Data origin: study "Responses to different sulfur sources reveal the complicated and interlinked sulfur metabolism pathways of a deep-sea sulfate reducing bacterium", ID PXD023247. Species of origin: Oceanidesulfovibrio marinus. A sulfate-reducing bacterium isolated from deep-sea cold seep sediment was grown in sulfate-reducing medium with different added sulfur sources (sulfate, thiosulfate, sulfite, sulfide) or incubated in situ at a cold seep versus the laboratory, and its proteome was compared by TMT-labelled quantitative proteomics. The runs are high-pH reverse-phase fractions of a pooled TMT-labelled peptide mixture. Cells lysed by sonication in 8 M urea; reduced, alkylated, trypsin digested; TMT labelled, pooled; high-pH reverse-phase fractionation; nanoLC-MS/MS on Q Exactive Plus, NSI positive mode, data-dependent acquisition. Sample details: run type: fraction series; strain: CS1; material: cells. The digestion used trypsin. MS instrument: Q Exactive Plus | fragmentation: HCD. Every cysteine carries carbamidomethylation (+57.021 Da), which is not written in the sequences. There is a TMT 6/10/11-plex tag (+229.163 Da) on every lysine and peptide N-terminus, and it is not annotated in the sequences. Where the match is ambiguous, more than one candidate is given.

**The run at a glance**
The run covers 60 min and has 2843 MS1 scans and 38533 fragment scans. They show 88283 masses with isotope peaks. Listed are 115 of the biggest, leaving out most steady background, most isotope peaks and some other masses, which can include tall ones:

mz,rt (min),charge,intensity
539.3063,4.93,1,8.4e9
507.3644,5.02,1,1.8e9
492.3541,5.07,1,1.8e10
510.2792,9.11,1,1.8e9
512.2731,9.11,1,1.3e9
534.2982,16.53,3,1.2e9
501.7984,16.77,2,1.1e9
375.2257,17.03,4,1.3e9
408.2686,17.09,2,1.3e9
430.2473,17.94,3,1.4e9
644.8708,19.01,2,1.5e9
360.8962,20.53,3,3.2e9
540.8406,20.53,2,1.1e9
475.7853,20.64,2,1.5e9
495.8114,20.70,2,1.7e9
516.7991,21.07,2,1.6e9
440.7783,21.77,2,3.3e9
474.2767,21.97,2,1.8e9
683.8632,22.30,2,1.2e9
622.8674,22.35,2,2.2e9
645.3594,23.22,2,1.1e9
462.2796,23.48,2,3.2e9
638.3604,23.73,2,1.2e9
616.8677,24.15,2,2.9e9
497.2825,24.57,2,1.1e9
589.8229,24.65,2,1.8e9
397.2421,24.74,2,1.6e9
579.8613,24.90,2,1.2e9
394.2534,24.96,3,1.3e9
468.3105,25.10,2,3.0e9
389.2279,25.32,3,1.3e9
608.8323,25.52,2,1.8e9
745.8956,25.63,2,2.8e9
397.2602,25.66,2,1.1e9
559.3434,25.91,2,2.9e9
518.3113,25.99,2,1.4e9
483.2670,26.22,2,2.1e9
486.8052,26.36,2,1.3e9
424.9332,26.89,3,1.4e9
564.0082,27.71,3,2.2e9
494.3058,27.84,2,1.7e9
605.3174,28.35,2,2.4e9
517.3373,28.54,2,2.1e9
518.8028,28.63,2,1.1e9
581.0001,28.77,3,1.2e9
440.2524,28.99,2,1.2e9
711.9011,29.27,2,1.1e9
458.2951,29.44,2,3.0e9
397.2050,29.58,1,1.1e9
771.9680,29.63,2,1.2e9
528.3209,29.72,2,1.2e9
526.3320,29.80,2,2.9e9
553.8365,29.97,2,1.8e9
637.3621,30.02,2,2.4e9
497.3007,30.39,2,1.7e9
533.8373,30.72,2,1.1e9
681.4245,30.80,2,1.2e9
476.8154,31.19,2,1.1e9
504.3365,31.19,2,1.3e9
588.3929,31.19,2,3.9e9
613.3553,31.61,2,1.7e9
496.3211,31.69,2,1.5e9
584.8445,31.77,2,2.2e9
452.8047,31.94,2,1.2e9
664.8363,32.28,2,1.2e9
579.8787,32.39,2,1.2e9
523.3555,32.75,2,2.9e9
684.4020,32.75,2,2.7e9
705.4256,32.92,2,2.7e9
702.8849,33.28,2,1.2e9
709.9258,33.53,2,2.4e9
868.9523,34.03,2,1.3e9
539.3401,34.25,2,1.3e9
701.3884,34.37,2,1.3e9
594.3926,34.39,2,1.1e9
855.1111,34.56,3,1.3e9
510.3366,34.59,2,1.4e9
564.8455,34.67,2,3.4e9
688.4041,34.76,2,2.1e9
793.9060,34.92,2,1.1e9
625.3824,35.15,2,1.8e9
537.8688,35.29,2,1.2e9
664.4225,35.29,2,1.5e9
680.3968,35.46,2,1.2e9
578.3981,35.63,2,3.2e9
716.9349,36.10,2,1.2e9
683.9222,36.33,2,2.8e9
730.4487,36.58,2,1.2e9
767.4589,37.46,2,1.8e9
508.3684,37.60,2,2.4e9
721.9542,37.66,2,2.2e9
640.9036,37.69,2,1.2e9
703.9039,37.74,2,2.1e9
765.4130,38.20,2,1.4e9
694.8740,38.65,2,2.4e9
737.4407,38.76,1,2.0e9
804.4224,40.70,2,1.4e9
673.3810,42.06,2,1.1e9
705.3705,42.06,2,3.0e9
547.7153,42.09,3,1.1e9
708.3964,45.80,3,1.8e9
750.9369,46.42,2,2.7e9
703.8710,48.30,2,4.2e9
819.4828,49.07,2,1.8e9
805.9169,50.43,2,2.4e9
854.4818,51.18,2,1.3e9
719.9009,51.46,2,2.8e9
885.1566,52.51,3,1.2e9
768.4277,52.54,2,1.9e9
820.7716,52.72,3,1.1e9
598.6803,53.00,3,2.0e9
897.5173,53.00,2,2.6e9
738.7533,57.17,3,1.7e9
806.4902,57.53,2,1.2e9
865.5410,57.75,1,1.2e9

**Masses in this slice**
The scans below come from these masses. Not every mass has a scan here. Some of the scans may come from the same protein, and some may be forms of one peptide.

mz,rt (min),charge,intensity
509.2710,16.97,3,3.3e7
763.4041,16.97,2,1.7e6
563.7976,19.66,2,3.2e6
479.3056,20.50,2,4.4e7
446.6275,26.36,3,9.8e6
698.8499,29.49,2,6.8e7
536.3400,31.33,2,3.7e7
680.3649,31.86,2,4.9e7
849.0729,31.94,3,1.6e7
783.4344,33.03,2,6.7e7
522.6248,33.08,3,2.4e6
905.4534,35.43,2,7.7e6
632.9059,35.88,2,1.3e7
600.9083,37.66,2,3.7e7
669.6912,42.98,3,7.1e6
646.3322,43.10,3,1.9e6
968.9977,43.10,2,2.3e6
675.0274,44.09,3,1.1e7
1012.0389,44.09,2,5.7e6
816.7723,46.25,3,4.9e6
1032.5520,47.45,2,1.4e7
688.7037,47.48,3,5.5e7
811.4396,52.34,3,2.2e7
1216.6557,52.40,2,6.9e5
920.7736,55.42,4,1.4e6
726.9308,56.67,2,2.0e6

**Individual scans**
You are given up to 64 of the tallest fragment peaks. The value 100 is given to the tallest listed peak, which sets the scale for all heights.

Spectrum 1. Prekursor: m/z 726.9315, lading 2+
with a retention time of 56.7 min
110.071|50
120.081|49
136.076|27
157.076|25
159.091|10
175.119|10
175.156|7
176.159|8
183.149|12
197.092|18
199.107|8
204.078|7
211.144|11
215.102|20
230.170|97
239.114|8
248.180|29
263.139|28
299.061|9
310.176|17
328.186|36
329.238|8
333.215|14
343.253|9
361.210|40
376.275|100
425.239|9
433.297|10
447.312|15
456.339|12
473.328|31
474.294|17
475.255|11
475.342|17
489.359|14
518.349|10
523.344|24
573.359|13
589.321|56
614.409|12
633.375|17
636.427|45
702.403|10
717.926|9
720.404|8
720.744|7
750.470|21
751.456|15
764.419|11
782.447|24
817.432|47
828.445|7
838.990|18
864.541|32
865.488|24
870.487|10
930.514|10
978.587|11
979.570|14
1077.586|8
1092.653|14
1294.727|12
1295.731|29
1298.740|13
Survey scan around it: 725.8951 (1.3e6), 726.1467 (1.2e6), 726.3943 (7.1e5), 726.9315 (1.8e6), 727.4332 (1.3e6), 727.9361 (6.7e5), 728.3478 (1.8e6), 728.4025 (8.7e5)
Explained peaks:
y1 376.275
y2 523.344
y3 636.427
y4 751.456
y5 864.541
y6 979.570
y7 1092.653
b1 361.210
b2 474.294
b3 589.321
b4 702.403
b5 817.432
b6 930.514
b7 1077.586
a1 333.215
p-H2O 2+ 717.926
immonium F 120.081
whole tag 230.170
Best hit: MLDIDIFK, secure, 99%
Protein: diguanylate cyclase (DQK91_08335, A0A6P1ZHD6)

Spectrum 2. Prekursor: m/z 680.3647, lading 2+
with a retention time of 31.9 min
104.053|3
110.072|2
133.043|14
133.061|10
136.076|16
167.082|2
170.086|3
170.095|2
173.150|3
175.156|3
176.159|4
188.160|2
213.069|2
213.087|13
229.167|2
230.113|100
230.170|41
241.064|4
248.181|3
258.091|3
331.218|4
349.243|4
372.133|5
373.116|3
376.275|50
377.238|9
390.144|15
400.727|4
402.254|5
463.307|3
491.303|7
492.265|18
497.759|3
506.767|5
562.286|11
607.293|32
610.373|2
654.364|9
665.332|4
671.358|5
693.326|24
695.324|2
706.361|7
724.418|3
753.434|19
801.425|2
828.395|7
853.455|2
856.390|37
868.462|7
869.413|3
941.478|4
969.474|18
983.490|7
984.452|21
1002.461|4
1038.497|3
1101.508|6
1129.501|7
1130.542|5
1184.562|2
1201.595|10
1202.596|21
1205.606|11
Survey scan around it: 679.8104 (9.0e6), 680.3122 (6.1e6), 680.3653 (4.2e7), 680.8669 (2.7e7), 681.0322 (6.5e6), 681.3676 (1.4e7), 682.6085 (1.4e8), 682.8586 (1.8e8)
Explained peaks:
y1 376.275
y2 491.303
y3 654.364
y4 753.434
y5 868.462
y6 983.490
b1 377.238
b2 492.265
b3 607.293
b4 706.361
b6 984.452
a1 349.243
p-H2O 2+ 671.358
immonium Y 136.076
whole tag 230.170
Best hit: FDDVYDK, secure, 99%
Protein: diguanylate cyclase (DQK91_08335, A0A6P1ZHD6)

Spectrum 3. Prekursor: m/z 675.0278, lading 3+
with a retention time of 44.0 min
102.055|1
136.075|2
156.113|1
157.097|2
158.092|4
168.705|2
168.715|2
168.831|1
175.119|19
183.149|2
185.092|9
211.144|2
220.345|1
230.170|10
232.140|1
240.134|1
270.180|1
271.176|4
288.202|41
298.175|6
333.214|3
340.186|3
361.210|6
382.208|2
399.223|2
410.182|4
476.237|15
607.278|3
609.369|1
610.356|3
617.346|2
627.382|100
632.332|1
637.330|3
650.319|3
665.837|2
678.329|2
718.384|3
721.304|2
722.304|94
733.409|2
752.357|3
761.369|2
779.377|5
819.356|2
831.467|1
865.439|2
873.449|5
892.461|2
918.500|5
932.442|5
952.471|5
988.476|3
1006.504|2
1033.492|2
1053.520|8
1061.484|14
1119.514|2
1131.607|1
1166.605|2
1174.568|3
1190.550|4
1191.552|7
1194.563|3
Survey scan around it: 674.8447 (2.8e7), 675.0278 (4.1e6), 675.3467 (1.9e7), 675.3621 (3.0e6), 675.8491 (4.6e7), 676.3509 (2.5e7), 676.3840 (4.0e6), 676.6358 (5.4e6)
Explained peaks:
y1 175.119
y6 718.384
y7 831.467
y8 918.500
y10 1131.607
b4 678.329
b5 779.377
b6 892.461
b7 1006.504
y1-NH3 158.092
b5-H2O 761.369
immonium E 102.055
whole tag 230.170
Best hit: DFGETINVSINQTLSR, probable, 90%
Protein: Protein-export membrane protein SecF (secF, A0A6P1ZKZ6)
Probably co-isolated: MDMDPLELR, 2+, precursor 674.84. Ions: y2 288.202, b2 476.237, b3 607.278, y5 627.382, b4 722.304, b5 819.356, y7 873.449, b6 932.442, y8 988.476, b7 1061.484, b8 1174.568

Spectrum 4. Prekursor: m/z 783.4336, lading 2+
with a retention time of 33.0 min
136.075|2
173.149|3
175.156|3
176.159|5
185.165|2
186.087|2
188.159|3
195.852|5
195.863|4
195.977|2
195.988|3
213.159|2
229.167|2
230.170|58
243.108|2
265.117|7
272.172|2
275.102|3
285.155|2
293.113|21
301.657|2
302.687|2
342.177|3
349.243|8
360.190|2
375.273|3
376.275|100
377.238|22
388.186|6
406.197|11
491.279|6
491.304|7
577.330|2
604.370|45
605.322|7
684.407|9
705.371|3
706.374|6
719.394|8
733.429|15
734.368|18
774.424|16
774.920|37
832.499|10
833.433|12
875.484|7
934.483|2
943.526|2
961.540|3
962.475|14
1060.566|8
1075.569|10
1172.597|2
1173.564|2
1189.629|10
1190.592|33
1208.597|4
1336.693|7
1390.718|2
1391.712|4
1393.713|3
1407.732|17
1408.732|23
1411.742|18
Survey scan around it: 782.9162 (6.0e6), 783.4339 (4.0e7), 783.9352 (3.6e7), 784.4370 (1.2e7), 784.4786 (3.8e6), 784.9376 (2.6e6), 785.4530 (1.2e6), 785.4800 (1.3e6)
Explained peaks:
y1 376.275
y2 491.304
y4 733.429
y5 832.499
y6 961.540
y8 1189.629
b1 377.238
b2 491.279
b3 605.322
b4 734.368
b5 833.433
b6 962.475
b7 1075.569
b8 1190.592
y6-H2O 943.526
b8-NH3 1173.564
a1 349.243
a3 577.330
a4 706.374
a6 934.483
p-H2O 2+ 774.424
p-NH3 2+ 774.920
whole tag 230.170
Best hit: FNNEVELDK, secure, 99%
Protein: Protein-export membrane protein SecF (secF, A0A6P1ZKZ6)

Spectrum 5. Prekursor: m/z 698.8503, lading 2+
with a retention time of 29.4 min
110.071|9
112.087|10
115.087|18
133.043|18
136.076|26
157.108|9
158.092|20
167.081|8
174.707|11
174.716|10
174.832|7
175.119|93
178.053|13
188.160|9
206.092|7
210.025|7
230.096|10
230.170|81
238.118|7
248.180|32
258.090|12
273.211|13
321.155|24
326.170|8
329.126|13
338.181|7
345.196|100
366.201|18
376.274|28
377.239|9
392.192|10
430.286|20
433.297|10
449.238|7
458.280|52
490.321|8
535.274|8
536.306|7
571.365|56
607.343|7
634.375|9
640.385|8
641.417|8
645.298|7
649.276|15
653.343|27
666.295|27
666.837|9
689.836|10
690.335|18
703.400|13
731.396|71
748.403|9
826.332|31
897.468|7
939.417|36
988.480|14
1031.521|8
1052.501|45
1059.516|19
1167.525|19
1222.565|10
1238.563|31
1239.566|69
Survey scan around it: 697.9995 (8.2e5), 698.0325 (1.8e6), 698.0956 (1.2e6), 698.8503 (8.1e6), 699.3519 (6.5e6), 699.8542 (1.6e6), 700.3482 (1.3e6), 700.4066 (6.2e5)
Explained peaks:
y1 175.119
y2 338.181
y6 826.332
y7 939.417
y8 1052.501
b1 345.196
b2 458.280
b3 571.365
b4 731.396
b6 988.480
b7 1059.516
y1-H2O 157.108
y1-NH3 158.092
y2-NH3 321.155
y3-NH3 392.192
y5-NH3 649.276
a2 430.286
a4 703.400
a7 1031.521
p-NH3 2+ 690.335
int(CP-CO) 230.096
int(CP) 258.090
int(PCA) 329.126
immonium R-NH3 112.087
immonium C(cam) 133.043
immonium Y 136.076
whole tag 230.170
Best hit: DIICPCAYR, secure, 99%
Protein: ferredoxin:thioredoxin reductase (E8L03_06545, A0ABX6NL08)

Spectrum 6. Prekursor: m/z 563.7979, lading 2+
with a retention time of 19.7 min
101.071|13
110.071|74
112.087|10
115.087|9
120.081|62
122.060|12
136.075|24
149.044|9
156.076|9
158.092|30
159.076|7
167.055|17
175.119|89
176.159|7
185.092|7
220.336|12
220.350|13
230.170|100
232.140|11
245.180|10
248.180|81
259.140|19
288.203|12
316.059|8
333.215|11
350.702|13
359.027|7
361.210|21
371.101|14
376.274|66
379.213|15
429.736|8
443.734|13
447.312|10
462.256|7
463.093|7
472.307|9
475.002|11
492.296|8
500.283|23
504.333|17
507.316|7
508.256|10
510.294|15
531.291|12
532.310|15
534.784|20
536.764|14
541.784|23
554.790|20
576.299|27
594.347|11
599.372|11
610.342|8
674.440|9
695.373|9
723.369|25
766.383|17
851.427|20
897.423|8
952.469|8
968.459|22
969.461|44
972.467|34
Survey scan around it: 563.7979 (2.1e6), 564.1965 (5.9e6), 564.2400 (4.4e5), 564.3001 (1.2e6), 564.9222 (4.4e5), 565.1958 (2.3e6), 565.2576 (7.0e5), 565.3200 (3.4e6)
Explained peaks:
y1 175.119
y6 766.383
b1 361.210
b2 462.256
b3 576.299
b4 723.369
b5 851.427
b6 952.469
y1-NH3 158.092
y2-NH3 259.140
a1 333.215
a4 695.373
p-H2O 2+ 554.790
immonium Q 101.071
immonium R-NH3 112.087
immonium F 120.081
whole tag 230.170
Best hit: MTNFQTR, secure, 99%
Protein: diguanylate cyclase (DQK91_08335, A0A6P1ZHD6)

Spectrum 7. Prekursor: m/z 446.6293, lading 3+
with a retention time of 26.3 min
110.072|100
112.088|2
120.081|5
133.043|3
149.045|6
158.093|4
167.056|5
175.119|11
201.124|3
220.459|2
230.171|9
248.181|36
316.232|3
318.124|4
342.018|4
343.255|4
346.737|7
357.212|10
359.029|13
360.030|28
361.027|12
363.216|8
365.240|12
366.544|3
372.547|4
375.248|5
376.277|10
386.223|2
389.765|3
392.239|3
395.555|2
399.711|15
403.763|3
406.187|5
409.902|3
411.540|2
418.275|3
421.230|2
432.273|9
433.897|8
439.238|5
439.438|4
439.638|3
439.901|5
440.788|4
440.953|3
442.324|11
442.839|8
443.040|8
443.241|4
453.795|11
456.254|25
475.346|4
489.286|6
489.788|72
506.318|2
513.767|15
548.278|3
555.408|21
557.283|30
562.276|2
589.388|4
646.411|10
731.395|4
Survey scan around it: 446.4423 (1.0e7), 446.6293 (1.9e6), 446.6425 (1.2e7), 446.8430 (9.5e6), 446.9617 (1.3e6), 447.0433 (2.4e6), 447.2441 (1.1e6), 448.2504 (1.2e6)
Explained peaks:
y1 376.277
y2 475.346
y3 589.388
y4 646.411
y5 2+ 392.239
b1 343.255
b2 442.324
b3 555.408
b4 2+ 346.737
b5 2+ 375.248
b6 2+ 432.273
p-NH3 3+ 440.953
immonium H 110.072
whole tag 230.171
Best hit: LVLHGNVK, secure, 99%
Protein: Glycosyltransferase (E8L03_01195, A0ABX6NAK4)

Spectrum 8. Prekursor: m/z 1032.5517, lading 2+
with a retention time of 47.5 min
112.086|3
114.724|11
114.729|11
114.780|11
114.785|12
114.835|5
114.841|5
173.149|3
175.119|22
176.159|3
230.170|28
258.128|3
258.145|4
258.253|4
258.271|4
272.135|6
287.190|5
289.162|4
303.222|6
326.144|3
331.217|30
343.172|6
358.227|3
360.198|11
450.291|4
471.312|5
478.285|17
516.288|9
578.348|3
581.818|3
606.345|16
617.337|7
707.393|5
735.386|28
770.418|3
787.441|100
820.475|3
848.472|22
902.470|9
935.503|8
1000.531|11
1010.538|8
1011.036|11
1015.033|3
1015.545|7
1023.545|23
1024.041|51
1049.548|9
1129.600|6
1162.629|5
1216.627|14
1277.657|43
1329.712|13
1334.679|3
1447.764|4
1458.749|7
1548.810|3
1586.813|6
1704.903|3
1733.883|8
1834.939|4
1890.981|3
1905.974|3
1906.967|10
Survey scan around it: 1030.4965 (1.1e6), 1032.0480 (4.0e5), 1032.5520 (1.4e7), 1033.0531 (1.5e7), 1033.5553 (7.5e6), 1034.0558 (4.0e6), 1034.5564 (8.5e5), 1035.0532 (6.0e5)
Explained peaks:
y1 175.119
y2 289.162
y3 360.198
y5 516.288
y6 617.337
y8 787.441
y9 902.470
y10 1015.545
y11 1129.600
y12 1216.627
y13 1329.712
y14 1458.749
y15 1586.813
y16 1733.883
b1 331.217
b2 478.285
b3 606.345
b4 735.386
b5 848.472
b6 935.503
b7 1049.548
b8 1162.629
b9 1277.657
b10 1334.679
b11 1447.764
b12 1548.810
b14 1704.903
y2-NH3 272.135
y3-NH3 343.172
y8-NH3 770.418
a1 303.222
a2 450.291
a3 578.348
a4 707.393
a5 820.475
p-H2O 2+ 1023.545
p-NH3 2+ 1024.041
int(TGV) 258.145
immonium R-NH3 112.086
whole tag 230.170
Best hit: TFQELSNLDGLTGVANR, secure, 99%
Protein: diguanylate cyclase (DQK91_08335, A0A6P1ZHD6)

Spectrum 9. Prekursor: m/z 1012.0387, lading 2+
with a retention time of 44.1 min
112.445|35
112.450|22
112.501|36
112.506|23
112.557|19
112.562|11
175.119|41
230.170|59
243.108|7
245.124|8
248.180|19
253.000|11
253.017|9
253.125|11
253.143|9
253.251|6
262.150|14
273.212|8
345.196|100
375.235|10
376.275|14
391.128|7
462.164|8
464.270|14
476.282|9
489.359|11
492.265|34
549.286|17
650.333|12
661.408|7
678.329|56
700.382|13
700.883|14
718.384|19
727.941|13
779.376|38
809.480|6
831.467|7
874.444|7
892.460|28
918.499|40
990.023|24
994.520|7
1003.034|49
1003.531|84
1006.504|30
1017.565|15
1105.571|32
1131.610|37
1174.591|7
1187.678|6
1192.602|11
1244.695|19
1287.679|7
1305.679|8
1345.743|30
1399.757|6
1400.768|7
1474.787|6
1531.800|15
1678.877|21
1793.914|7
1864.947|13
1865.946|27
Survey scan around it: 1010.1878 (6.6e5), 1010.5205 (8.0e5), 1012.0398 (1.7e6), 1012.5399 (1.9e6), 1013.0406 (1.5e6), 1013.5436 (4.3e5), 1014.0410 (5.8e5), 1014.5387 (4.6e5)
Same neutral mass as scan 3, in a different charge state and at about the same time. The peaks in common include that scan's b5, b6, b7, y1, y6, y7, y8 and y10.
Explained peaks:
y1 175.119
y2 262.150
y3 375.235
y4 476.282
y6 718.384
y7 831.467
y8 918.499
y9 1017.565
y10 1131.610
y11 1244.695
y12 1345.743
y13 1474.787
y14 1531.800
y15 1678.877
b1 345.196
b2 492.265
b3 549.286
b4 678.329
b5 779.376
b6 892.460
b7 1006.504
b8 1105.571
b9 1192.602
b10 1305.679
y2-NH3 245.124
b6-H2O 874.444
b9-H2O 1174.591
b10-H2O 1287.679
a2 464.270
a4 650.333
p-H2O 2+ 1003.034
int(NQ) 243.108
whole tag 230.170
p-H2O 2+ 13C 1003.531
Best hit: DFGETINVSINQTLSR, secure, 99%
Protein: Protein-export membrane protein SecF (secF, A0A6P1ZKZ6)

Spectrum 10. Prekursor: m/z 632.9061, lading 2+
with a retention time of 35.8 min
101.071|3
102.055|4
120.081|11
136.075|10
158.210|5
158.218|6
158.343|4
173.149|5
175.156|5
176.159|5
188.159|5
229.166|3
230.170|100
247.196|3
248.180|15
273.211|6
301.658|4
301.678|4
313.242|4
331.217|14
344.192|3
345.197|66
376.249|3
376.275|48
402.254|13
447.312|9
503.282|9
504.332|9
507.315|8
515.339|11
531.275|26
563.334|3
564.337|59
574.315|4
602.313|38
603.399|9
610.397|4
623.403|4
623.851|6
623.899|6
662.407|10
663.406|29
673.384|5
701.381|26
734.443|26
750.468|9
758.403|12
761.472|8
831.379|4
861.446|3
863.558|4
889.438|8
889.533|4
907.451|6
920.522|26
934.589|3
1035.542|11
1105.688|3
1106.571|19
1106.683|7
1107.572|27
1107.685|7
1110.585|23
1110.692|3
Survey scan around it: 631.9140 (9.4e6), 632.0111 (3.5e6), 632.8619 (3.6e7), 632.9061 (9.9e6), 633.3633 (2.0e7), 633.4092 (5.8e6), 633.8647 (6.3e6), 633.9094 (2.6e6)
Explained peaks:
y1 376.275
y2 504.332
y3 603.399
y4 750.468
y5 863.558
y6 934.589
b1 331.217
b2 402.254
b3 515.339
b4 662.407
b5 761.472
b6 889.533
p-H2O 2+ 623.899
immonium Q 101.071
immonium F 120.081
whole tag 230.170
Best hit: TALFVQK, secure, 99%
Protein: NAD(P)/FAD-dependent oxidoreductase (E8L03_09440, A0ABX6NHQ2)
Probably co-isolated: DWAVGMK, 2+, precursor 632.86. Ions: y2 507.315, b2 531.275, y3 564.337, b3 602.313, y4 663.406, b4 701.381, y5 734.443, b5 758.403, b6 889.438, y6 920.522

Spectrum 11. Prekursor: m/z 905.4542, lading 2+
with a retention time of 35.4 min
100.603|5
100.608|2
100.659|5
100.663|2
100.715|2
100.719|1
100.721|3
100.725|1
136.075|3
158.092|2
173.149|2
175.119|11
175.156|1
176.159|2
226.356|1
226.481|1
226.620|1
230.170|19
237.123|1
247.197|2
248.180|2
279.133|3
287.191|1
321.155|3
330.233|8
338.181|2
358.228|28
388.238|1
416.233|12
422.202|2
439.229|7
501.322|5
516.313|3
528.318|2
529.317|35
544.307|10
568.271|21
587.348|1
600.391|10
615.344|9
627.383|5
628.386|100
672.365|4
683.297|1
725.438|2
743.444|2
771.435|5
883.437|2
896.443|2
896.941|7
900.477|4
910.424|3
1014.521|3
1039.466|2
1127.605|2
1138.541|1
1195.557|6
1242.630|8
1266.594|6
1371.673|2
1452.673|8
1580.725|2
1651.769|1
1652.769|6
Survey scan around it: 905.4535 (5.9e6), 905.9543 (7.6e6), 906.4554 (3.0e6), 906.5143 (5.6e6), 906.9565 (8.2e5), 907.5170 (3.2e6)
Explained peaks:
y1 175.119
y2 338.181
y3 439.229
y4 568.271
y5 683.297
y7 910.424
y8 1039.466
y9 1138.541
y10 1195.557
y11 1266.594
y12 1452.673
b1 358.228
b2 544.307
b3 615.344
b4 672.365
b5 771.435
b6 900.477
b7 1014.521
b8 1127.605
b9 1242.630
b10 1371.673
y1-NH3 158.092
y2-NH3 321.155
y3-NH3 422.202
a1 330.233
a2 516.313
a3 587.348
a5 743.444
p-H2O 2+ 896.443
p-NH3 2+ 896.941
immonium Y 136.075
whole tag 230.170
Best hit: QWAGVENLDETYR, secure, 99%
Protein: histidine kinase (E8L03_10575, A0ABX6NHY2)

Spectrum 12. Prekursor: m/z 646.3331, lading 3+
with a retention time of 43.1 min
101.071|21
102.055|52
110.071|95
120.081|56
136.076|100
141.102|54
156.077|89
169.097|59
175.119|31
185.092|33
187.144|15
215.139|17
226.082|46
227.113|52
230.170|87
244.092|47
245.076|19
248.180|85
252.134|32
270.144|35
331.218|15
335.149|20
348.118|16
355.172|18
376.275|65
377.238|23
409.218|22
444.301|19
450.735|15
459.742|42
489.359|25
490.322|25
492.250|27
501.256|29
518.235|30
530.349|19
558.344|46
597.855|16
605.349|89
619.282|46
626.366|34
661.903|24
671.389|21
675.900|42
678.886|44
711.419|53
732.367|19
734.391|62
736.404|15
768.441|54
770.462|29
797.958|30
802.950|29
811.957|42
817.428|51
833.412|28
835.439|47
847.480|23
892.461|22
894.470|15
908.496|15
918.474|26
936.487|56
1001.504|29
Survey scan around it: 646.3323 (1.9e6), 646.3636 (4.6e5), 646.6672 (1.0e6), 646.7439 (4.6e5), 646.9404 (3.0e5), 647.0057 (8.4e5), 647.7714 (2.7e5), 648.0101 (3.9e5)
Explained peaks:
y1 156.077
y2 227.113
y3 355.172
y4 518.235
y5 619.282
y6 732.367
y7 833.412
y9 1001.504
y9 2+ 501.256
b1 377.238
b2 490.322
b3 605.349
b4 734.391
b5 835.439
b6 936.487
y9-H2O 2+ 492.250
b5-H2O 817.428
b6-H2O 918.474
a6 908.496
int(PA-CO) 141.102
int(PA) 169.097
int(TL-CO) 187.144
int(TL) 215.139
int(DE) 245.076
int(TPA-H2O) 252.134
int(TPA) 270.144
immonium Q 101.071
immonium E 102.055
immonium H 110.071
immonium F 120.081
immonium Y 136.076
whole tag 230.170
Best hit: FLDETTPATLTYQAH, secure, 99%
Protein: Sorbosone dehydrogenase family protein (E8L03_02330, A0ABX6NDK2)

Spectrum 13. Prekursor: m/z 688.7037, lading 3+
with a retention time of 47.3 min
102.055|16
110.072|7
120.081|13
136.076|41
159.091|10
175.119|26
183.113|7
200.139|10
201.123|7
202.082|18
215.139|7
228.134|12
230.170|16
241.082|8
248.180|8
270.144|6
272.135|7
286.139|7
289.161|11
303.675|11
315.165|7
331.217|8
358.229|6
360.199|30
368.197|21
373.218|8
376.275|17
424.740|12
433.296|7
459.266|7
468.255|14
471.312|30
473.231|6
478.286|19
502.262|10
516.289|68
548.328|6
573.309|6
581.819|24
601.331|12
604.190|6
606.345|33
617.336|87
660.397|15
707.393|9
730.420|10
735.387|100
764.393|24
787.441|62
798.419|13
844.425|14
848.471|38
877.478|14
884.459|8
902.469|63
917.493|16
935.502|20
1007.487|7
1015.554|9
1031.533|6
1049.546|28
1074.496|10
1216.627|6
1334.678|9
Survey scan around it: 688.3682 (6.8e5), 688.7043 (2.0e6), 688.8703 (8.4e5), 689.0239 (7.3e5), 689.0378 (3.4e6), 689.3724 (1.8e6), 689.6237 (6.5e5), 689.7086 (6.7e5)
The same neutral mass as scan 8, in a different charge state and at about the same time. Shared peaks include scan 8's y2, y3, y5, y6, y8, y9, y10 and y12.
Explained peaks:
y1 175.119
y2 289.161
y3 360.199
y4 459.266
y5 516.289
y6 617.336
y7 730.420
y8 787.441
y9 902.469
y10 1015.554
y12 1216.627
b1 331.217
b2 478.286
b3 606.345
b4 735.387
b5 848.471
b6 935.502
b7 1049.546
b10 1334.678
y2-NH3 272.135
y9-H2O 884.459
b6-H2O 917.493
b7-H2O 1031.533
a4 707.393
int(LS-H2O) 183.113
int(NL-CO) 200.139
int(LS) 201.123
int(SN) 202.082
int(LT) 215.139
int(NL) 228.134
int(LDG) 286.139
int(LSN) 315.165
immonium E 102.055
immonium F 120.081
whole tag 230.170
Best hit: TFQELSNLDGLTGVANR, secure, 99%
Protein: diguanylate cyclase (DQK91_08335, A0A6P1ZHD6)

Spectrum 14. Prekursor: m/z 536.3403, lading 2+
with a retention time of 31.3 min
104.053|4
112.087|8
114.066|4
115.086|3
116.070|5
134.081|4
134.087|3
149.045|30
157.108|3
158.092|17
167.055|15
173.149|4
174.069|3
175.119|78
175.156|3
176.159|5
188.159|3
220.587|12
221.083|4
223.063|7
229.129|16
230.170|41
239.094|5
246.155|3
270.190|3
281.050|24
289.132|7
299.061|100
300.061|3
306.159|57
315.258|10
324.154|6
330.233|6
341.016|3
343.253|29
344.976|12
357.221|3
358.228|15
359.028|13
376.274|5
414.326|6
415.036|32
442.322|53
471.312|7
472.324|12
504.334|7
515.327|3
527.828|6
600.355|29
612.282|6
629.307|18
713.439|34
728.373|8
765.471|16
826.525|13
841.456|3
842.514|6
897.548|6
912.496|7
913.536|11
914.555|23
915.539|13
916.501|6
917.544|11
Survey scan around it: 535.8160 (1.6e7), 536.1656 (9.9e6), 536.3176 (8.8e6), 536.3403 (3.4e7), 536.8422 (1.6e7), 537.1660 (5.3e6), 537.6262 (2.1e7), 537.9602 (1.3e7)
Explained peaks:
y1 175.119
y2 246.155
y4 472.324
b1 358.228
b2 471.312
b3 600.355
b4 713.439
b5 826.525
y1-H2O 157.108
y1-NH3 158.092
y2-NH3 229.129
a1 330.233
p-NH3 2+ 527.828
immonium R-NH3 112.087
whole tag 230.170
Best hit: QIELIAR, secure, 99%
Protein: diguanylate cyclase (DQK91_08335, A0A6P1ZHD6)

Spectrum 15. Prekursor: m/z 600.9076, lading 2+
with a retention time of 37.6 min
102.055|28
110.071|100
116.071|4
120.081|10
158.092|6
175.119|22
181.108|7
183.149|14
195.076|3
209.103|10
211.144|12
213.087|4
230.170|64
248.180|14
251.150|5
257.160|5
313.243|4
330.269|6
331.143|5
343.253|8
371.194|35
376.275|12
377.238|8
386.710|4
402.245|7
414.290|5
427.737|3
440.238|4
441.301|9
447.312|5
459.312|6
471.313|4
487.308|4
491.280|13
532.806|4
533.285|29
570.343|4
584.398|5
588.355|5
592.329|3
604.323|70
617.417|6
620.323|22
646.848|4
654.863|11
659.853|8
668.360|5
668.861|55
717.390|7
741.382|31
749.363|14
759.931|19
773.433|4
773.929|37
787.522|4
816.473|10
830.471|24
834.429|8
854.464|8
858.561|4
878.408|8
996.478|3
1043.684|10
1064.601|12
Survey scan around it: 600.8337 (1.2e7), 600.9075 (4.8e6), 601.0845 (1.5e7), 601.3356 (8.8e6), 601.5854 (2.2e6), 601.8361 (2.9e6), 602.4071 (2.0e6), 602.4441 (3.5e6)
Explained peaks:
y1 376.275
y2 447.312
y4 617.417
y6 787.522
y7 858.561
b1 343.253
b2 414.290
b3 471.313
b4 584.398
whole tag 230.170
Best hit: LAGIAVAK, probable, 90%
Protein: Sorbosone dehydrogenase family protein (E8L03_02330, A0ABX6NDK2)
Probably co-isolated: FNEEETKPLLHAMQVR, 4+, precursor 600.83. Ions: y1 175.119, y3 402.245, b2 491.280, y4 533.285, y5 604.323, b3 620.323, y6 741.382, b4 749.363, y7 854.464, b5 878.408, y9 1064.601

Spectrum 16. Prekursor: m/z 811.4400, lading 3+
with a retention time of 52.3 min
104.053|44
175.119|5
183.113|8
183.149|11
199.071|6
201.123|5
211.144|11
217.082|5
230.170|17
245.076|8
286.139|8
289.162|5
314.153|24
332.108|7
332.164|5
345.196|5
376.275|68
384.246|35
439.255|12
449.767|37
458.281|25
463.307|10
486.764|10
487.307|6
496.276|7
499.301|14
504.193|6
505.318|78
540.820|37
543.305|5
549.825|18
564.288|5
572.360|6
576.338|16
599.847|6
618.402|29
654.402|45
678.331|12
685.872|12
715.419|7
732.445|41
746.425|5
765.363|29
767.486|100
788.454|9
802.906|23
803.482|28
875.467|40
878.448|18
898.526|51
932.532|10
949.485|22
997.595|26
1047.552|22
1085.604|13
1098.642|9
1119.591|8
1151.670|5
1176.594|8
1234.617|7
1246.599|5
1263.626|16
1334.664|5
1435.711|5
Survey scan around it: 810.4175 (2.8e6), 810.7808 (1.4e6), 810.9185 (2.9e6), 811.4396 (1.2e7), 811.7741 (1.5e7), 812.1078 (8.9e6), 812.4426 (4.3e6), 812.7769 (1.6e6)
Explained peaks:
y1 376.275
y2 505.318
y3 618.402
y4 732.445
y5 803.482
y6 932.532
y7 1047.552
y8 1176.594
y9 1263.626
y10 1334.664
y11 1435.711
b1 345.196
b2 458.281
b4 654.402
b5 767.486
b6 898.526
b7 997.595
b8 1098.642
y2-H2O 487.307
y4-NH3 715.419
y9-NH3 1246.599
b9-H2O 1151.670
int(VT-H2O) 183.113
int(IP-CO) 183.149
int(SE-H2O) 199.071
int(VT) 201.123
int(IP) 211.144
int(SE) 217.082
int(ED) 245.076
int(MVT-H2O) 314.153
int(SED) 332.108
int(MVT) 332.164
immonium M 104.053
whole tag 230.170
Best hit: DIPVIMVTASEDEANLEK, secure, 99%
Protein: diguanylate cyclase (DQK91_08335, A0A6P1ZHD6)

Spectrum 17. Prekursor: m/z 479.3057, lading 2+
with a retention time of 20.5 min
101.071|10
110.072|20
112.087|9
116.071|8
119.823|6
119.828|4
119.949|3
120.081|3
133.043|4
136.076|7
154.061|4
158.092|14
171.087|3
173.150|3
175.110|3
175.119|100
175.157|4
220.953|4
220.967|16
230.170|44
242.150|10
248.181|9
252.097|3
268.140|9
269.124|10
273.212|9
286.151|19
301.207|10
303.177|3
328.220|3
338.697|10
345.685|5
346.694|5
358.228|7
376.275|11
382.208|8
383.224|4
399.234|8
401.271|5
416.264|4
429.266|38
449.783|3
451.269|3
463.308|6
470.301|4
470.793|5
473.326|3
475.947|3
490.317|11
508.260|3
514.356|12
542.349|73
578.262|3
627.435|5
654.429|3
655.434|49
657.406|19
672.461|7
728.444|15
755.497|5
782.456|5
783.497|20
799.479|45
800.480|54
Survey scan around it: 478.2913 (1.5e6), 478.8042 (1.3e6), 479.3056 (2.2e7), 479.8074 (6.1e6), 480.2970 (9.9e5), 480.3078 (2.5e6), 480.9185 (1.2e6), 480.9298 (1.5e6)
Explained peaks:
y1 175.119
y2 303.177
y3 416.264
y6 657.406
b1 301.207
b2 358.228
b3 429.266
b4 542.349
b5 655.434
b6 783.497
y1-NH3 158.092
y2-NH3 286.151
y3-NH3 399.234
a1 273.212
a3 401.271
a4 514.356
a5 627.435
a6 755.497
p-H2O 2+ 470.301
p-NH3 2+ 470.793
int(LQ) 242.150
immonium Q 101.071
immonium R-NH3 112.087
whole tag 230.170
Best hit: AGAILQR, secure, 99%
Protein: NAD(P)/FAD-dependent oxidoreductase (E8L03_09440, A0ABX6NHQ2)

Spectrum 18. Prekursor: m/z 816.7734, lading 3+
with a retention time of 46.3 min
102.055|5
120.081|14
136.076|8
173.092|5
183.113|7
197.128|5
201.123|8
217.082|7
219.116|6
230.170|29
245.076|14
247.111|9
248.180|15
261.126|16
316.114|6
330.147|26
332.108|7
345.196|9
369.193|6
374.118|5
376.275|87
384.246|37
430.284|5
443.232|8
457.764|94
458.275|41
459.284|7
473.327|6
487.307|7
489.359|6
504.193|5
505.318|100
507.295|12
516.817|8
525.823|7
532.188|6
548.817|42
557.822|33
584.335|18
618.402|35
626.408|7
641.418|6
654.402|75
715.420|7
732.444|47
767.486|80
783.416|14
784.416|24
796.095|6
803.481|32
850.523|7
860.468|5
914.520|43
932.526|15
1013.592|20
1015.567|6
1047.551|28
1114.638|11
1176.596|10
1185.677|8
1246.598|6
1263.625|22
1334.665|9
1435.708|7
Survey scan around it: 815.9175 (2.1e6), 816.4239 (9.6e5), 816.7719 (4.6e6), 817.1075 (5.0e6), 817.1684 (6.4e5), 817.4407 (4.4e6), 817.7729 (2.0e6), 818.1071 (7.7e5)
Against scan 16, the neutral mass is about 16.00 Da heavier. The peaks in common include scan 16's y4, y5, y6, y7, y8, y9, y10 and y11. Moved by the same mass: scan 16's b6 to 914.520, b7 to 1013.592, b8 to 1114.638.
Explained peaks:
y1 376.275
y2 505.318
y3 618.402
y4 732.444
y5 803.481
y6 932.526
y7 1047.551
y8 1176.596
y9 1263.625
y10 1334.665
y11 1435.708
b1 345.196
b4 654.402
b5 767.486
b6 914.520
b7 1013.592
b8 1114.638
b9 1185.677
y2-H2O 487.307
y4-NH3 715.420
y6-H2O 2+ 457.764
y9-NH3 1246.598
b6-CH4SO 850.523
a2 430.284
a4 626.408
int(TA) 173.092
int(VT-H2O) 183.113
int(PV) 197.128
int(VT) 201.123
int(SE) 217.082
int(M[Oxidation]V-CO) 219.116
int(ED) 245.076
int(M[Oxidation]V) 247.111
int(IM[Oxidation]) 261.126
int(DEA) 316.114
int(SED) 332.108
int(EDE) 374.118
immonium E 102.055
whole tag 230.170
Best hit: DIPVIM[Oxidation]VTASEDEANLEK, secure, 99%
Protein: diguanylate cyclase (DQK91_08335, A0A6P1ZHD6)

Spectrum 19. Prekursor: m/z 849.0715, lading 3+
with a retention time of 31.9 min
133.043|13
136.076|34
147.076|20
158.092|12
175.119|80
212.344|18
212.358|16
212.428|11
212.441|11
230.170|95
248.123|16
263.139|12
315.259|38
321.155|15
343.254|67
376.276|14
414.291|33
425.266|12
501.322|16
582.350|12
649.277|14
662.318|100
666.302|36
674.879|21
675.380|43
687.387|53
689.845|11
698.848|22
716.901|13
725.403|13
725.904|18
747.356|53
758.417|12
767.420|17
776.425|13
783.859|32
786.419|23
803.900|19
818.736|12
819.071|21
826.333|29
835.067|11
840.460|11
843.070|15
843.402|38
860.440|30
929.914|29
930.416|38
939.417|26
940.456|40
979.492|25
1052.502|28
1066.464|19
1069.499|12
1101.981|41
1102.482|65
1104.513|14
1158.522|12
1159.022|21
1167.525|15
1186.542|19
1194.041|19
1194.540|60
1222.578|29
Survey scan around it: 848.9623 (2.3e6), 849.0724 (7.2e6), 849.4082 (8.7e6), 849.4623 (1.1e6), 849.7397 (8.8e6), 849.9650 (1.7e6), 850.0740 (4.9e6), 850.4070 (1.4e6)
Compared with scan 5, the neutral mass is about 1148.51 Da heavier. Recurring here: that scan's y1, y6, y7 and y8.
Explained peaks:
y1 175.119
y5 666.302
y6 826.333
y7 939.417
y8 1052.502
y9 1167.525
y10 2+ 662.318
y12 2+ 783.859
y14 2+ 929.914
y17 2+ 1066.464
y18 2+ 1101.981
b1 343.254
b2 414.291
b3 501.322
b5 687.387
b7 979.492
b9 1222.578
b10 2+ 689.845
b11 2+ 747.356
b12 2+ 803.900
b13 2+ 860.440
b14 2+ 940.456
b17 2+ 1104.513
y1-NH3 158.092
y2-NH3 321.155
y5-NH3 649.277
a1 315.259
p-H2O 3+ 843.070
p-NH3 3+ 843.402
immonium C(cam) 133.043
immonium Y 136.076
whole tag 230.170
y14 2+ 13C 930.416
y18 2+ 13C 1102.482
Best hit: IASGEYEQDRDIICPCAYR, secure, 99%
Protein: ferredoxin:thioredoxin reductase (E8L03_06545, A0ABX6NL08)

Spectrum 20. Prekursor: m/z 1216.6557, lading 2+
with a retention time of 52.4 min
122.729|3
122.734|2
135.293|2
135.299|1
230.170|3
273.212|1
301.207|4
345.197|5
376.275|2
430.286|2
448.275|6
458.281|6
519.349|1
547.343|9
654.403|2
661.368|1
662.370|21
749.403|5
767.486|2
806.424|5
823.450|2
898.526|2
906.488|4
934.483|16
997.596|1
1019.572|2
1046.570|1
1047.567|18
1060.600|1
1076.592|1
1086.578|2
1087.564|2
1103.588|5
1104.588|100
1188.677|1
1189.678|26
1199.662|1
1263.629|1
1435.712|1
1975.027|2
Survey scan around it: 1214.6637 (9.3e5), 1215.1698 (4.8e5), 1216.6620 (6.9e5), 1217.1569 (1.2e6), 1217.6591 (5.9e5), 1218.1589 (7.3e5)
Same neutral mass as scan 16, at another charge and at about the same time. Recurring here: scan 16's b2, b4, b5, b6, b7, y1, y9 and y11.
Explained peaks:
y1 376.275
y9 1263.629
y11 1435.712
y16 1975.027
b1 345.197
b2 458.281
b4 654.403
b5 767.486
b6 898.526
b7 997.596
a2 430.286
whole tag 230.170
Best hit: DIPVIMVTASEDEANLEK, secure, 99%
Protein: diguanylate cyclase (DQK91_08335, A0A6P1ZHD6)

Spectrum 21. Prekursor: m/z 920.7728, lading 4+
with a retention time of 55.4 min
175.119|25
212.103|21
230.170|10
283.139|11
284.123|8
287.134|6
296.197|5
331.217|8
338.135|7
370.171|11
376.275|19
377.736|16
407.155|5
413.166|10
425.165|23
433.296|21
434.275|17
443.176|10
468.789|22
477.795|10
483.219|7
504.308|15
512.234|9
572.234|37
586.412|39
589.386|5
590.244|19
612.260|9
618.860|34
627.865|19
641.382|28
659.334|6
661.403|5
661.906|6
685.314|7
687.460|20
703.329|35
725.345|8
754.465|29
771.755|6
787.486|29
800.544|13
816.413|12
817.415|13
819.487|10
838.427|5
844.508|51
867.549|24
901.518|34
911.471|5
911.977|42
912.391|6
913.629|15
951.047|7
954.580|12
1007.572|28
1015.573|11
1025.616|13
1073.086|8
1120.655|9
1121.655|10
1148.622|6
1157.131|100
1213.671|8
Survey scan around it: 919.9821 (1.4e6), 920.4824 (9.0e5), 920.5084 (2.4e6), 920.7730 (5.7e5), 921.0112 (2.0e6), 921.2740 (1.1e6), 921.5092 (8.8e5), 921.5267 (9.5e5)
Explained peaks:
y1 175.119
y18 2+ 901.518
y19 2+ 951.047
y20 2+ 1015.573
y21 2+ 1073.086
y23 2+ 1157.131
y23 3+ 771.755
y24 2+ 1213.671
b1 331.217
b5 641.382
b6 754.465
b7 867.549
b8 954.580
b9 1025.616
y23-NH3 2+ 1148.622
int(PGG) 212.103
int(PAD) 284.123
int(SAQ) 287.134
int(PADE) 413.166
int(PADEV) 512.234
whole tag 230.170
Best hit: TPGGVLLSAQTLPADEVPAEALGIAPGRPVAVLDR, probable, 90%
Protein: Phosphonate metabolism transcriptional regulator PhnF (phnF, A0A6P1ZIZ9)

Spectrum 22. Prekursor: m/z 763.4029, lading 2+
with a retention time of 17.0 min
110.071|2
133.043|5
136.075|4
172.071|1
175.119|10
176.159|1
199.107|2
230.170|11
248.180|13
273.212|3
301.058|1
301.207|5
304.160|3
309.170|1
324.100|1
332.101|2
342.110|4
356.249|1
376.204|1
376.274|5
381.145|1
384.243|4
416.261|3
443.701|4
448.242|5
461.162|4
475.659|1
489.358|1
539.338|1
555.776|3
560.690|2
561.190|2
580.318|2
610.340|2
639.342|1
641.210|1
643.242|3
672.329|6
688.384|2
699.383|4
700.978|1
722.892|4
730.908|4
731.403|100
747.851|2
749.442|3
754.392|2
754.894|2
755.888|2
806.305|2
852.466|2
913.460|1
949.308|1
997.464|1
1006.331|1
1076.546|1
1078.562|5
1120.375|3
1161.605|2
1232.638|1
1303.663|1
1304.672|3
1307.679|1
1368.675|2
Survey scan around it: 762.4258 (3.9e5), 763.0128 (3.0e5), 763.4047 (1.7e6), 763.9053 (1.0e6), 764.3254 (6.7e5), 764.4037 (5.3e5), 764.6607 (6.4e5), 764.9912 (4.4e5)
Explained peaks:
y1 175.119
y3 416.261
y7 852.466
y9 1078.562
b1 301.207
b2 448.242
b8 2+ 555.776
y10-CH4SO 1161.605
b2-CH4SO 384.243
b4-CH4SO 610.340
a1 273.212
p-CH4SO 2+ 731.403
p-H2O 2+ 754.392
p-NH3 2+ 754.894
immonium H 110.071
whole tag 230.170
Best hit: AM[Oxidation]PELGHEIQR, secure, 99%
Protein: Protein-export membrane protein SecF (secF, A0A6P1ZKZ6)

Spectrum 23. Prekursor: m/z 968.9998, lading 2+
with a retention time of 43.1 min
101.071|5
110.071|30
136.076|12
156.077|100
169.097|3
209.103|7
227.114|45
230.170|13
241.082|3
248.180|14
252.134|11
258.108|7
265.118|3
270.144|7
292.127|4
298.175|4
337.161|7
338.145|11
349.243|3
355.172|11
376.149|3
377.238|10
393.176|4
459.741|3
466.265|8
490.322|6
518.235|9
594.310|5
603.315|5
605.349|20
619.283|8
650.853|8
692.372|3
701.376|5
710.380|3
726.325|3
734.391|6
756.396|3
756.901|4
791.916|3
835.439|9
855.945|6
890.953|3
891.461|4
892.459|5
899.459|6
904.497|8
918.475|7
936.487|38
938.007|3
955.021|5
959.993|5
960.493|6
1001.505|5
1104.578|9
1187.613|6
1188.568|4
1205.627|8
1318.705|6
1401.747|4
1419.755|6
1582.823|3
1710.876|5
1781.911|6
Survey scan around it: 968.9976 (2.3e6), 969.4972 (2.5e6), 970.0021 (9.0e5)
Same neutral mass as scan 12, at another charge and at about the same time. Recurring here: that scan's b5, b6, y1, y2, y3, y4, y5 and y9.
Explained peaks:
y1 156.077
y2 227.114
y3 355.172
y4 518.235
y5 619.283
y9 1001.505
b1 377.238
b2 490.322
b3 605.349
b4 734.391
b5 835.439
b6 936.487
b8 1104.578
b9 1205.627
b10 1318.705
b11 1419.755
b12 1582.823
b13 1710.876
b14 1781.911
y2-H2O 209.103
y3-H2O 337.161
y3-NH3 338.145
b6-H2O 918.475
b9-H2O 1187.613
b11-H2O 1401.747
a1 349.243
p-H2O 2+ 959.993
int(PA) 169.097
int(TPA-H2O) 252.134
int(TY) 265.118
int(TPA) 270.144
int(YQ) 292.127
int(TYQ) 393.176
immonium Q 101.071
immonium H 110.071
immonium Y 136.076
whole tag 230.170
p-H2O 2+ 13C 960.493
Best hit: FLDETTPATLTYQAH, secure, 99%
Protein: Sorbosone dehydrogenase family protein (E8L03_02330, A0ABX6NDK2)

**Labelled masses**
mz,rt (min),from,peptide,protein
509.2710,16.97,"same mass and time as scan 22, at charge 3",AM[Oxidation]PELGHEIQR,secF
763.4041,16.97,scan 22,AM[Oxidation]PELGHEIQR,secF
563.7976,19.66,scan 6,MTNFQTR,diguanylate cyclase (A0A6P1ZHD6)
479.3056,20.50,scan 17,AGAILQR,NAD(P)/FAD-dependent oxidoreductase (A0ABX6NHQ2)
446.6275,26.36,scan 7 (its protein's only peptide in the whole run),LVLHGNVK,Glycosyltransferase (A0ABX6NAK4) (rests on one peptide)
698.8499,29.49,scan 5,DIICPCAYR,ferredoxin:thioredoxin reductase (A0ABX6NL08)
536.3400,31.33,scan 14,QIELIAR,diguanylate cyclase (A0A6P1ZHD6)
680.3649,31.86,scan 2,FDDVYDK,diguanylate cyclase (A0A6P1ZHD6)
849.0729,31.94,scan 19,IASGEYEQDRDIICPCAYR,ferredoxin:thioredoxin reductase (A0ABX6NL08)
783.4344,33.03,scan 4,FNNEVELDK,secF
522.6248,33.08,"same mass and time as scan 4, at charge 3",FNNEVELDK,secF
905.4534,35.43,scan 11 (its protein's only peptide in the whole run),QWAGVENLDETYR,histidine kinase (A0ABX6NHY2) (rests on one peptide)
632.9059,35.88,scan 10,TALFVQK,NAD(P)/FAD-dependent oxidoreductase (A0ABX6NHQ2)
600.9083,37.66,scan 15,LAGIAVAK,Sorbosone dehydrogenase family protein (A0ABX6NDK2)
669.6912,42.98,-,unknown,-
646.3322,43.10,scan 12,FLDETTPATLTYQAH,Sorbosone dehydrogenase family protein (A0ABX6NDK2)
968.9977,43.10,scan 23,FLDETTPATLTYQAH,Sorbosone dehydrogenase family protein (A0ABX6NDK2)
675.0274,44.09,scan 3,DFGETINVSINQTLSR,secF
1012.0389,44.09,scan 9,DFGETINVSINQTLSR,secF
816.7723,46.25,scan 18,DIPVIM[Oxidation]VTASEDEANLEK,diguanylate cyclase (A0A6P1ZHD6)
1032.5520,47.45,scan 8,TFQELSNLDGLTGVANR,diguanylate cyclase (A0A6P1ZHD6)
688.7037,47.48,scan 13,TFQELSNLDGLTGVANR,diguanylate cyclase (A0A6P1ZHD6)
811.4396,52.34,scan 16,DIPVIMVTASEDEANLEK,diguanylate cyclase (A0A6P1ZHD6)
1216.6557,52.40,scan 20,DIPVIMVTASEDEANLEK,diguanylate cyclase (A0A6P1ZHD6)
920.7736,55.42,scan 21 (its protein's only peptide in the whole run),TPGGVLLSAQTLPADEVPAEALGIAPGRPVAVLDR,phnF (rests on one peptide)
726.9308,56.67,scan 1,MLDIDIFK,diguanylate cyclase (A0A6P1ZHD6)

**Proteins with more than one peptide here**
- Scans 1, 2, 6, 8, 13, 14, 16, 18 and 20: 6 peptides of diguanylate cyclase (DQK91_08335, A0A6P1ZHD6). These scans cover residues 1-7, 91-108, 124-130, 157-173, 176-182 and 198-205 of its 327 residues.
- Scans 3, 4, 9 and 22: 3 peptides of Protein-export membrane protein SecF (secF, A0A6P1ZKZ6). These scans cover residues 58-66, 117-127 and 275-290 of its 358 residues.
- Scans 5 and 19: 2 peptides of ferredoxin:thioredoxin reductase (E8L03_06545, A0ABX6NL08). These scans cover residues 52-70 of its 112 residues.
- Scans 10 and 17: 2 peptides of NAD(P)/FAD-dependent oxidoreductase (E8L03_09440, A0ABX6NHQ2). These scans cover residues 6-12 and 196-202 of its 218 residues.
- Scans 12, 15 and 23: 2 peptides of Sorbosone dehydrogenase family protein (E8L03_02330, A0ABX6NDK2). These scans cover residues 353-367 and 440-447 of its 469 residues.